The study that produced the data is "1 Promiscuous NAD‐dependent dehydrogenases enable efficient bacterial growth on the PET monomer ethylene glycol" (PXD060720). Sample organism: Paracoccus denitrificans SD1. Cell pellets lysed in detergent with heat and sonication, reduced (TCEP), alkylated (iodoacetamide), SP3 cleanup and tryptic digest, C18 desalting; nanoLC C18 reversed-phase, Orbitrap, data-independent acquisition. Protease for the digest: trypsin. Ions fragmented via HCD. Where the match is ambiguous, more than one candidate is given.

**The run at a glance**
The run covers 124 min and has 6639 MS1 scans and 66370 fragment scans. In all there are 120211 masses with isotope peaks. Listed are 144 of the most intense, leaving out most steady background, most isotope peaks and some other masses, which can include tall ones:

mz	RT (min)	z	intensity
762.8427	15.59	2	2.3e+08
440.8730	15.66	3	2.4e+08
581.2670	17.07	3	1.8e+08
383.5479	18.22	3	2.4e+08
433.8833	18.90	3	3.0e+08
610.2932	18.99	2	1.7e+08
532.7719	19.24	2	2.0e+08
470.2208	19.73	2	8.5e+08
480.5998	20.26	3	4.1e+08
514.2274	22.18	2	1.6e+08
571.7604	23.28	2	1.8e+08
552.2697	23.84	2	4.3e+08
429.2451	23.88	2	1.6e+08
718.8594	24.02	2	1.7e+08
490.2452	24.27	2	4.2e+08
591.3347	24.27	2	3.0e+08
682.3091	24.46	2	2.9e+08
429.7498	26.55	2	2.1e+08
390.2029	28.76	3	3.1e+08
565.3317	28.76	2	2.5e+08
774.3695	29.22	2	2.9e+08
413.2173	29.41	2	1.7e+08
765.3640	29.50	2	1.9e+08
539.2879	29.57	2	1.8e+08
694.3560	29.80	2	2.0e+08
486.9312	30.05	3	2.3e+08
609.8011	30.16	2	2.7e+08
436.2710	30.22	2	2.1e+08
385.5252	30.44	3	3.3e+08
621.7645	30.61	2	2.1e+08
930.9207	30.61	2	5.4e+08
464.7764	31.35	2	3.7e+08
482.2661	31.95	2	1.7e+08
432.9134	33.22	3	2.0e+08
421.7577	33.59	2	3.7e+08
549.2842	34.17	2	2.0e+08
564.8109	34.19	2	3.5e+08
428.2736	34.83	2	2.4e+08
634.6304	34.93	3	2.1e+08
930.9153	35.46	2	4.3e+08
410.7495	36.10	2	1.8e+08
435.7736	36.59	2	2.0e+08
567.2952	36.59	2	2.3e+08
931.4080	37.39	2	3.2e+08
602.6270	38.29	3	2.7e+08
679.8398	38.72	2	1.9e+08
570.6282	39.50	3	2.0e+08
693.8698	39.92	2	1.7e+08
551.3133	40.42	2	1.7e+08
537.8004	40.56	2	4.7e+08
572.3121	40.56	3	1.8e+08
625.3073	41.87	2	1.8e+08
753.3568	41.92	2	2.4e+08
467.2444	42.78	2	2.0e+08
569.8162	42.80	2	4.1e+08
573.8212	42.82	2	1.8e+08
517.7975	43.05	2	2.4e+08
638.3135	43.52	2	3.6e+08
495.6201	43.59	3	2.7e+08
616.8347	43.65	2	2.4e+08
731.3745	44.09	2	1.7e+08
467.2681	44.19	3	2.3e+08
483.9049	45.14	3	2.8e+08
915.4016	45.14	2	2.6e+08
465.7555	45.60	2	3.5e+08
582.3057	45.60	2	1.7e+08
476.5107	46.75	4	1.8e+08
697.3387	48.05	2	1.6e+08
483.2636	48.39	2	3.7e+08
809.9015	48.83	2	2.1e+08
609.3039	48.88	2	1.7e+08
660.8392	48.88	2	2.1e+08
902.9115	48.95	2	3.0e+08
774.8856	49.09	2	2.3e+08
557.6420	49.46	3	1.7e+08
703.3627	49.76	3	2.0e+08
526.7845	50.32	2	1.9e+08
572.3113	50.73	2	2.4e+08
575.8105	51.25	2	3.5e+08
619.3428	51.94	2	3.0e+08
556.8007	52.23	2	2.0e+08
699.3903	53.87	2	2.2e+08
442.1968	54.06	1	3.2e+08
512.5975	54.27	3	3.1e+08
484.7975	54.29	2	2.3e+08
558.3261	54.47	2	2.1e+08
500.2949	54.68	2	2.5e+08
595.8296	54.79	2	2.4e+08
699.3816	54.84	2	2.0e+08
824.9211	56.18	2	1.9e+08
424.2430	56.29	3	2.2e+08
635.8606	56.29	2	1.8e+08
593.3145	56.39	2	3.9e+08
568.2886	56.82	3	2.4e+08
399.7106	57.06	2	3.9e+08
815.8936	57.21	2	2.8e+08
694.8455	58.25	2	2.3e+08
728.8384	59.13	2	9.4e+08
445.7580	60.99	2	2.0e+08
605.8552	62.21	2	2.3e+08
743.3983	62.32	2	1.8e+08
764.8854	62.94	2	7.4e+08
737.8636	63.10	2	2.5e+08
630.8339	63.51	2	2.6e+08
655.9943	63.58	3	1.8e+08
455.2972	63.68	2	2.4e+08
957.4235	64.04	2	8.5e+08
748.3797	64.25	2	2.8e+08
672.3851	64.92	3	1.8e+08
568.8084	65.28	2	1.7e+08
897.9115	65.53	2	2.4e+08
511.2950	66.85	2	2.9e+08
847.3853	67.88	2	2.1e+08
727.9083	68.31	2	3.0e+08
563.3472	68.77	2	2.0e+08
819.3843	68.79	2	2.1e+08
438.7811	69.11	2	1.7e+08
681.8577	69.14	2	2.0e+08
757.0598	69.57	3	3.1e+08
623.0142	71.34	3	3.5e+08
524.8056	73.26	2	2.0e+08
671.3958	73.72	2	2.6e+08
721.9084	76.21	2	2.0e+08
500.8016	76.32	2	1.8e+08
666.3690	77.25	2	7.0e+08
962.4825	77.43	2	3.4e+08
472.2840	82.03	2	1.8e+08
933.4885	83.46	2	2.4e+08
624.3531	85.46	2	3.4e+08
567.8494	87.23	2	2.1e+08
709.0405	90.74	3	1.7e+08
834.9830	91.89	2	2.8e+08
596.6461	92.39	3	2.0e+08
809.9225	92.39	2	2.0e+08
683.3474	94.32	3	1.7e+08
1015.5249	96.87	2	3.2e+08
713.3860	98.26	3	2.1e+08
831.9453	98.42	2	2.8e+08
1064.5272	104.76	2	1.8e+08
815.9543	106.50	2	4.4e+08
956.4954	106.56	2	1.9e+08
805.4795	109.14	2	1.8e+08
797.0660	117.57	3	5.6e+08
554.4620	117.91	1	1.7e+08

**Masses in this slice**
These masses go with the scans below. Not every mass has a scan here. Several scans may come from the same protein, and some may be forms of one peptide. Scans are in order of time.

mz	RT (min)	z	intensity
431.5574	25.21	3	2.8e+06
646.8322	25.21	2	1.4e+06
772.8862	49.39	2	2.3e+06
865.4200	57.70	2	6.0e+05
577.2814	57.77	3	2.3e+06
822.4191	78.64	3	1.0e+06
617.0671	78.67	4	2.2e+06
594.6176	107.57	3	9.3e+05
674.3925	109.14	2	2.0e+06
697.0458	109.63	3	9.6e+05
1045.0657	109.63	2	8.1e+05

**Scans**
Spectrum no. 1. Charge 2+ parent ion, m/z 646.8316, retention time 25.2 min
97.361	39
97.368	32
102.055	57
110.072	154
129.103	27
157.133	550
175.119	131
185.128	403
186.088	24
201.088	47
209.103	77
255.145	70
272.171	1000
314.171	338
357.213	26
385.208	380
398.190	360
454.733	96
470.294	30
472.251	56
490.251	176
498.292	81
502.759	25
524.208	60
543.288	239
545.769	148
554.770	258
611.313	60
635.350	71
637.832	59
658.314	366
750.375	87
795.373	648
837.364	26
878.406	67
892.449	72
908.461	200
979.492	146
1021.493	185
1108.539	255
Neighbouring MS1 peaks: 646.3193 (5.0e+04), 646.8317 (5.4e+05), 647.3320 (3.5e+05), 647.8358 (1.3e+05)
Top hit: AIEALHDAAEPR
Conf.: high, 99%
Labelled peaks: 272.171 is y2, 795.373 is y7, 157.133 is a2, 185.128 is b2, 385.208 is b4, 658.314 is y6, 398.190 is y7²⁺, 314.171 is b3, 554.770 is y10²⁺, 1108.539 is y10, 543.288 is y5, 908.461 is y8, 1021.493 is b10, 490.251 is y9²⁺, 110.072 is H immonium, 545.769 is y10-H2O²⁺, 979.492 is y9, 175.119 is y1, 454.733 is y8²⁺, 750.375 is b7, 498.292 is b5, 892.449 is b9, 635.350 is b6, 255.145 is y2-NH3, 611.313 is y11²⁺, 637.832 is p-H2O²⁺, 102.055 is E immonium, 472.251 is y4, 201.088 is int. EA, 470.294 is a5, 357.213 is a4

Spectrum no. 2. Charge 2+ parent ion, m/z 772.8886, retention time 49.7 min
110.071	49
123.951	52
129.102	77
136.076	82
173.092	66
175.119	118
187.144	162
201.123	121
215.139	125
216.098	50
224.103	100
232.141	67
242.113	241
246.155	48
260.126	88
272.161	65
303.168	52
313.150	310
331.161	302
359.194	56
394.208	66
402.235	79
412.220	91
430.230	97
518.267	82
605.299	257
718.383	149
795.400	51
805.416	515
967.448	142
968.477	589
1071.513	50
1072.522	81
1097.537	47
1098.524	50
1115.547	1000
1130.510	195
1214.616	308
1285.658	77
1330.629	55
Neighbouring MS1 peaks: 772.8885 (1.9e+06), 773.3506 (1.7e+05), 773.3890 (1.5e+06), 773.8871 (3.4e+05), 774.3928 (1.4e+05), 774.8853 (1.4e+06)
Top hit: ASTAVFYSISNTQR
Conf.: high, 99%
Labelled peaks: 1115.547 is y9, 968.477 is y8, 805.416 is y7, 313.150 is b4-H2O, 1214.616 is y10, 331.161 is b4, 605.299 is y5, 242.113 is b3-H2O, 718.383 is y6, 201.123 is int. SI, 175.119 is y1, 430.230 is b5, 412.220 is b5-H2O, 260.126 is b3, 518.267 is y4, 136.076 is Y immonium, 402.235 is a5, 1285.658 is y11, 394.208 is y7-H2O²⁺, 173.092 is int. TA, 272.161 is int. TAV, 359.194 is int. STAV, 303.168 is a4, 1098.524 is y9-NH3, 216.098 is int. NT, 1097.537 is y9-H2O

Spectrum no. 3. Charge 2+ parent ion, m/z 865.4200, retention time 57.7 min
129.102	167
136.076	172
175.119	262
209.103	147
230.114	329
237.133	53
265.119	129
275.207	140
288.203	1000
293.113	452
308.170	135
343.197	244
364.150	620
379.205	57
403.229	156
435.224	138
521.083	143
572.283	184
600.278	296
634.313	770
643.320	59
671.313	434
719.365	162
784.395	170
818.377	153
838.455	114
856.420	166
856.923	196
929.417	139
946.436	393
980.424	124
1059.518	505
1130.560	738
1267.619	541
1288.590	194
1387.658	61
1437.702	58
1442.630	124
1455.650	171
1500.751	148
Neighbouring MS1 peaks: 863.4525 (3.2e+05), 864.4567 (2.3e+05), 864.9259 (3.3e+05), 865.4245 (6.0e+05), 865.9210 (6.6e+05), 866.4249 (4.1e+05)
Top hit: YEAVHAIQNWDDLR
Conf.: high, 99%
Labelled peaks: 288.203 is y2, 634.313 is y10²⁺, 1130.560 is y9, 364.150 is b3, 1267.619 is y10, 1059.518 is y8, 293.113 is b2, 671.313 is b6, 946.436 is y7, 600.278 is b5, 175.119 is y1, 856.923 is p-H2O²⁺ 13C, 572.283 is a5, 136.076 is Y immonium, 784.395 is b7, 856.420 is p-H2O²⁺, 719.365 is y12²⁺, 403.229 is y3, 818.377 is y6, 209.103 is int. HA, 929.417 is y7-NH3, 308.170 is int. AVH, 265.119 is a2, 1442.630 is b12, 643.320 is a6, 379.205 is int. AVHA, 237.133 is int. VH

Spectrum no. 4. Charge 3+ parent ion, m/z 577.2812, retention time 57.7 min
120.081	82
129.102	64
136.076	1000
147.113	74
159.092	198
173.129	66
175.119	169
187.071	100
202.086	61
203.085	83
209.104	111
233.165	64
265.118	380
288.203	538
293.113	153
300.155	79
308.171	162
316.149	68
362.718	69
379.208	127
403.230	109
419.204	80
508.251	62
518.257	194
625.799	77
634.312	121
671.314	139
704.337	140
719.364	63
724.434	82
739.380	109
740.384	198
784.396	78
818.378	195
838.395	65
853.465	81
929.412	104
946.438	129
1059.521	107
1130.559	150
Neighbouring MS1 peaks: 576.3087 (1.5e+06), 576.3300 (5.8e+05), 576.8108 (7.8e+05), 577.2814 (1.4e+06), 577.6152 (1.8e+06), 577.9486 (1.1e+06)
Same neutral mass as scan 3, at another charge and at about the same time. The peaks in common include scan 3's y2, y3, y6, y7, y8, y9, y10²⁺ and y12²⁺.
Top hit: YEAVHAIQNWDDLR
Conf.: high, 99%
Labelled peaks: 136.076 is Y immonium, 288.203 is y2, 265.118 is a2, 159.092 is W immonium, 818.378 is y6, 518.257 is y4, 175.119 is y1, 308.171 is int. AVH, 293.113 is b2, 1130.559 is y9, 704.337 is y5, 671.314 is b6, 946.438 is y7, 379.208 is int. AVHA, 634.312 is y10²⁺, 209.104 is int. HA, 403.230 is y3, 1059.521 is y8, 929.412 is y7-NH3, 300.155 is int. EAV, 784.396 is b7, 625.799 is y10-NH3²⁺, 719.364 is y12²⁺

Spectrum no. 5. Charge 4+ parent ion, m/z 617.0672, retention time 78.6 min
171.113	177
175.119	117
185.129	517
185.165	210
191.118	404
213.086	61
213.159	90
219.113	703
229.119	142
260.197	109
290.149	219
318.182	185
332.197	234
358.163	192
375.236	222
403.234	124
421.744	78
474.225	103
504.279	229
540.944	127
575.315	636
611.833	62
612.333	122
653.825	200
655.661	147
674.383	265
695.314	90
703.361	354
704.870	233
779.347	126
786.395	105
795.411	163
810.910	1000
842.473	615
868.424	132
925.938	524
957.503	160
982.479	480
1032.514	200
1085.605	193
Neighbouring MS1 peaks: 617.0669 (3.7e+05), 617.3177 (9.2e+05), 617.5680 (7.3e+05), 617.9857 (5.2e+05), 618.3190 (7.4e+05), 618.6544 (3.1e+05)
Top hit: LAFAVLDDPDWHKDPAVAESLR
Conf.: high, 99%
Labelled peaks: 810.910 is y14²⁺, 219.113 is int. AF, 575.315 is y5, 842.473 is y8, 925.938 is y16²⁺, 185.129 is b2, 982.479 is y17²⁺, 191.118 is int. AF-CO, 674.383 is y6, 332.197 is b3, 704.870 is y12²⁺, 504.279 is y4, 375.236 is y3, 290.149 is int. AFA, 185.165 is int. VL-CO, 1085.605 is y10, 318.182 is int. FAV, 171.113 is int. AV, 957.503 is y9, 229.119 is int. LD, 868.424 is y15²⁺, 540.944 is y14³⁺, 779.347 is int. PDWHKD, 403.234 is b4, 175.119 is y1, 213.159 is int. VL, 421.744 is y8²⁺, 611.833 is y11²⁺, 213.086 is int. DP

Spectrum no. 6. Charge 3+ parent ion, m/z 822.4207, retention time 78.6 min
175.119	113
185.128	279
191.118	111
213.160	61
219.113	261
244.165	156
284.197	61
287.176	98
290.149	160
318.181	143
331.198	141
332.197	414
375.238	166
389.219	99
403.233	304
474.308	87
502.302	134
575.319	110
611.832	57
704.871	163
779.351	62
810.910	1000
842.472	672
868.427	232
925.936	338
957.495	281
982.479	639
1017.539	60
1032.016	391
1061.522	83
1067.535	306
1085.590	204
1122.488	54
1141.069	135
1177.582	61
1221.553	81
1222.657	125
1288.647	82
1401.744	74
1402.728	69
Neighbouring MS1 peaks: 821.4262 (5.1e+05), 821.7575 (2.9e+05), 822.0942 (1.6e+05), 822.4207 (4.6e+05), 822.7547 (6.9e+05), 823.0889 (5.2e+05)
The same neutral mass as scan 5, at another charge and at about the same time. The peaks in common include that scan's y9, y10, y11²⁺, y12²⁺, y14²⁺, y15²⁺, y16²⁺ and y17²⁺.
Top hit: LAFAVLDDPDWHKDPAVAESLR
Conf.: high, 99%
Labelled peaks: 810.910 is y14²⁺, 842.472 is y8, 982.479 is y17²⁺, 332.197 is b3, 1032.016 is y18²⁺, 925.936 is y16²⁺, 1067.535 is y19²⁺, 403.233 is b4, 957.495 is y9, 185.128 is b2, 219.113 is int. AF, 868.427 is y15²⁺, 1085.590 is y10, 375.238 is y3, 704.871 is y12²⁺, 290.149 is int. AFA, 318.181 is int. FAV, 1141.069 is y20²⁺, 502.302 is b5, 1222.657 is y11, 175.119 is y1, 191.118 is int. AF-CO, 575.319 is y5, 389.219 is int. AFAV, 474.308 is a5, 779.351 is int. PDWHKD, 284.197 is int. AVL, 213.160 is int. VL, 611.832 is y11²⁺

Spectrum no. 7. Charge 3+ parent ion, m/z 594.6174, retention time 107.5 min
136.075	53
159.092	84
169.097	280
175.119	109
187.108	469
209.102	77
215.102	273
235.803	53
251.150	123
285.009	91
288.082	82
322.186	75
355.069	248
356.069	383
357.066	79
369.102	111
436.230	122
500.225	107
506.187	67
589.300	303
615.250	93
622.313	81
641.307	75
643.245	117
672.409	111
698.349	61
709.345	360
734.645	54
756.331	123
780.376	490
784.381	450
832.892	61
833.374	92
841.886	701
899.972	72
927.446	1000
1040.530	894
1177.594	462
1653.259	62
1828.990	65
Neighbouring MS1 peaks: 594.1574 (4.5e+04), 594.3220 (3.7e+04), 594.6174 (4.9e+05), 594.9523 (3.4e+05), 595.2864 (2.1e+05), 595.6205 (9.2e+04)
Top hit: VDGDFAHLFASWFNR
Conf.: high, 99%
Labelled peaks: 927.446 is y7, 1040.530 is y8, 841.886 is y14²⁺, 780.376 is y6, 187.108 is a2, 1177.594 is y9, 784.381 is y13²⁺, 709.345 is y5, 589.300 is y9²⁺, 215.102 is b2, 251.150 is int. HL, 436.230 is y3, 175.119 is y1, 833.374 is y14-NH3²⁺, 159.092 is W immonium, 288.082 is int. DGD, 622.313 is y4, 209.102 is int. AH, 322.186 is int. AHL, 832.892 is y14-H2O²⁺, 698.349 is y11²⁺

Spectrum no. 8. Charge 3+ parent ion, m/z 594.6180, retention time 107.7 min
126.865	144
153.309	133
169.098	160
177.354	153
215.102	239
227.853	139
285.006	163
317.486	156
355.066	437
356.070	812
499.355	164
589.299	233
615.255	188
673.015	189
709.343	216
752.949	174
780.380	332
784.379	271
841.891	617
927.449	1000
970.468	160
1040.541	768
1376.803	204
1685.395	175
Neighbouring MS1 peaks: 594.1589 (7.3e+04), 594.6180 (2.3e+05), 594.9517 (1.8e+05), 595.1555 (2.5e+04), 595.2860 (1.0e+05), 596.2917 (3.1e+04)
The same precursor as scan 7 and at about the same time. The peaks in common include scan 7's b2, y5, y6, y7, y8, y9²⁺, y13²⁺ and y14²⁺.
Top hit: VDGDFAHLFASWFNR
Conf.: high, 99%
Labelled peaks: 927.449 is y7, 1040.541 is y8, 841.891 is y14²⁺, 780.380 is y6, 784.379 is y13²⁺, 215.102 is b2, 589.299 is y9²⁺, 709.343 is y5

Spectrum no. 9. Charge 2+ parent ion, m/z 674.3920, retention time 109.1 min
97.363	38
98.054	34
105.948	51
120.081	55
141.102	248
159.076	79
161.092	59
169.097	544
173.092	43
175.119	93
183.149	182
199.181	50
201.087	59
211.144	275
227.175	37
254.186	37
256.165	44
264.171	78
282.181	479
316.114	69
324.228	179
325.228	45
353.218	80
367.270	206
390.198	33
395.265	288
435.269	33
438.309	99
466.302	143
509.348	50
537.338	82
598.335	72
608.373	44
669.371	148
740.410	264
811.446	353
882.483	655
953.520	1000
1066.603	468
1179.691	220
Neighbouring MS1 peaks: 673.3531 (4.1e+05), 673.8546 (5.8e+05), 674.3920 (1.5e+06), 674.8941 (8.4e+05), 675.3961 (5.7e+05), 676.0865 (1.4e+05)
Top hit: APLLAAAAAYFLR
Conf.: high, 99%
Labelled peaks: 953.520 is y9, 882.483 is y8, 169.097 is b2, 282.181 is b3, 1066.603 is y10, 811.446 is y7, 395.265 is b4, 211.144 is int. PL, 740.410 is y6, 141.102 is a2, 1179.691 is y11, 367.270 is a4, 183.149 is int. PL-CO, 324.228 is int. PLL, 669.371 is y5, 466.302 is b5, 438.309 is a5, 175.119 is y1, 537.338 is b6, 264.171 is b3-H2O, 598.335 is y4, 120.081 is F immonium, 509.348 is a6, 199.181 is int. LL-CO, 608.373 is b7, 256.165 is int. LAA, 254.186 is a3, 227.175 is int. LL, 435.269 is y3

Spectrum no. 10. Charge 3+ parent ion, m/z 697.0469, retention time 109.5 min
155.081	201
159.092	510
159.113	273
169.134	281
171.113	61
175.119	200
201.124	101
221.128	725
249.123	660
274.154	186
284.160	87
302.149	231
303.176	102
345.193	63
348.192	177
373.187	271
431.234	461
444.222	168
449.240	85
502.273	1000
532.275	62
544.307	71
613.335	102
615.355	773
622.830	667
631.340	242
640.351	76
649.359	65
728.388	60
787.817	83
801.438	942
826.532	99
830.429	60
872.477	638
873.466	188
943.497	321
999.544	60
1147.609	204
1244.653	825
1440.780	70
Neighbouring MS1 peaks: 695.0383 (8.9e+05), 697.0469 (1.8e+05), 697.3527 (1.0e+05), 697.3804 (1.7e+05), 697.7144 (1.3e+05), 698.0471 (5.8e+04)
Top hit: TFVTLSPVPGFAAWLAQQR
Conf.: high, 99%
Labelled peaks: 502.273 is y4, 801.438 is y6, 1244.653 is y11, 615.355 is y5, 221.128 is a2, 622.830 is y11²⁺, 249.123 is b2, 872.477 is y7, 159.092 is W immonium, 431.234 is y3, 943.497 is y8, 373.187 is int. PGFA, 631.340 is b6-H2O, 302.149 is int. PGF, 1147.609 is y10, 155.081 is int. PG, 175.119 is y1, 348.192 is b3, 444.222 is int. PGFAA, 303.176 is y2, 201.124 is int. VT, 284.160 is int. SPV, 449.240 is b4, 544.307 is b5-H2O, 1440.780 is y13, 649.359 is b6, 999.544 is b10, 728.388 is b7-H2O

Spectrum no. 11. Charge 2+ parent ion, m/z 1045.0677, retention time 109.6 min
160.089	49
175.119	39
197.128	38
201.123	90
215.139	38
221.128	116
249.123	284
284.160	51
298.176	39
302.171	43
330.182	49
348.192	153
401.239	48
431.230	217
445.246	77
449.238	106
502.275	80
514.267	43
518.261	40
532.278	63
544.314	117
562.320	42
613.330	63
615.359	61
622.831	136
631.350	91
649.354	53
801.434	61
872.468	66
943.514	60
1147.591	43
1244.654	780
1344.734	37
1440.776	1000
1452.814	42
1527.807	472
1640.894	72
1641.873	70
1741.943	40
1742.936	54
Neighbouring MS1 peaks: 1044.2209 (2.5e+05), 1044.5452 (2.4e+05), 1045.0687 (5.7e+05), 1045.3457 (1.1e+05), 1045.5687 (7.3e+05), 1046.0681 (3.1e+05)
The same neutral mass as scan 10, in a different charge state and at about the same time. Shared peaks include scan 10's y5, y6, y7, y8, y10, y11, y11²⁺ and y13.
Top hit: TFVTLSPVPGFAAWLAQQR
Conf.: high, 99%
Labelled peaks: 1440.776 is y13, 1244.654 is y11, 1527.807 is y14, 249.123 is b2, 431.230 is y3, 348.192 is b3, 622.831 is y11²⁺, 544.314 is b5-H2O, 221.128 is a2, 449.238 is b4, 631.350 is b6-H2O, 201.123 is int. VT, 502.275 is y4, 1640.894 is y15, 872.468 is y7, 801.434 is y6, 615.359 is y5, 943.514 is y8, 1742.936 is y16 13C, 649.354 is b6, 284.160 is int. SPV, 330.182 is b3-H2O, 401.239 is int. VTLS, 302.171 is int. TLS, 1147.591 is y10, 562.320 is b5, 1741.943 is y16, 298.176 is int. LSP, 175.119 is y1, 215.139 is int. TL, 197.128 is int. PV

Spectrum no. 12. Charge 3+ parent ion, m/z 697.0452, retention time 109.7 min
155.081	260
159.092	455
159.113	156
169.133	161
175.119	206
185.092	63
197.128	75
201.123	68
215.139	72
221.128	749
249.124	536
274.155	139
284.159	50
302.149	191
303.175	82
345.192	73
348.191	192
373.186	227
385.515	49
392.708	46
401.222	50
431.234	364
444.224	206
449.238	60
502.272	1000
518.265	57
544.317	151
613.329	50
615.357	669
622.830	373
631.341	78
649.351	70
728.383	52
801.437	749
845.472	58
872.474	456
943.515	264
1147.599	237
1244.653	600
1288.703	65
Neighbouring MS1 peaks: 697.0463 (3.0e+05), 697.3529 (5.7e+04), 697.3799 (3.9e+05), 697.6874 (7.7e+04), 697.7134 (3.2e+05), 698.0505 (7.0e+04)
Same precursor as scan 10 and at about the same time. The peaks in common include scan 10's y4, y5, y6, y7, y8, y10, y11 and y11²⁺.
Top hit: TFVTLSPVPGFAAWLAQQR
Conf.: high, 99%
Labelled peaks: 502.272 is y4, 221.128 is a2, 801.437 is y6, 615.357 is y5, 1244.653 is y11, 249.124 is b2, 872.474 is y7, 159.092 is W immonium, 622.830 is y11²⁺, 431.234 is y3, 943.515 is y8, 155.081 is int. PG, 1147.599 is y10, 373.186 is int. PGFA, 444.224 is int. PGFAA, 175.119 is y1, 348.191 is b3, 302.149 is int. PGF, 169.133 is int. PV-CO, 544.317 is b5-H2O, 303.175 is y2, 631.341 is b6-H2O, 197.128 is int. PV, 215.139 is int. TL, 649.351 is b6, 201.123 is int. VT, 1288.703 is b13, 185.092 is int. SP, 449.238 is b4, 845.472 is b8, 284.159 is int. SPV, 401.222 is y6²⁺, 392.708 is y6-NH3²⁺

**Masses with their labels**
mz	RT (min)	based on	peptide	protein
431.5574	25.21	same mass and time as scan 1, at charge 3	AIEALHDAAEPR	Malonyl-CoA decarboxylase (A1B2S3)
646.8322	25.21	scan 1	AIEALHDAAEPR	Malonyl-CoA decarboxylase (A1B2S3)
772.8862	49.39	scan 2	ASTAVFYSISNTQR	Malonyl-CoA decarboxylase (A1B2S3)
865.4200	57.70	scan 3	YEAVHAIQNWDDLR	Malonyl-CoA decarboxylase (A1B2S3)
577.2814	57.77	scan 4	YEAVHAIQNWDDLR	Malonyl-CoA decarboxylase (A1B2S3)
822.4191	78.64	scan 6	LAFAVLDDPDWHKDPAVAESLR	Malonyl-CoA decarboxylase (A1B2S3)
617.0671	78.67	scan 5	LAFAVLDDPDWHKDPAVAESLR	Malonyl-CoA decarboxylase (A1B2S3)
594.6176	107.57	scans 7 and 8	VDGDFAHLFASWFNR	Malonyl-CoA decarboxylase (A1B2S3)
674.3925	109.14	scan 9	APLLAAAAAYFLR	Malonyl-CoA decarboxylase (A1B2S3)
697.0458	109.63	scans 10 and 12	TFVTLSPVPGFAAWLAQQR	Malonyl-CoA decarboxylase (A1B2S3)
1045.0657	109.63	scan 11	TFVTLSPVPGFAAWLAQQR	Malonyl-CoA decarboxylase (A1B2S3)

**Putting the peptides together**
- Scans 1, 2, 3, 4, 5, 6, 7, 8, 9, 10, 11 and 12: 7 peptides of Malonyl-CoA decarboxylase (Pden_1720, A1B2S3). These scans cover residues 114-125, 163-177, 200-213, 267-280, 308-326 and 340-374 of its 456 residues.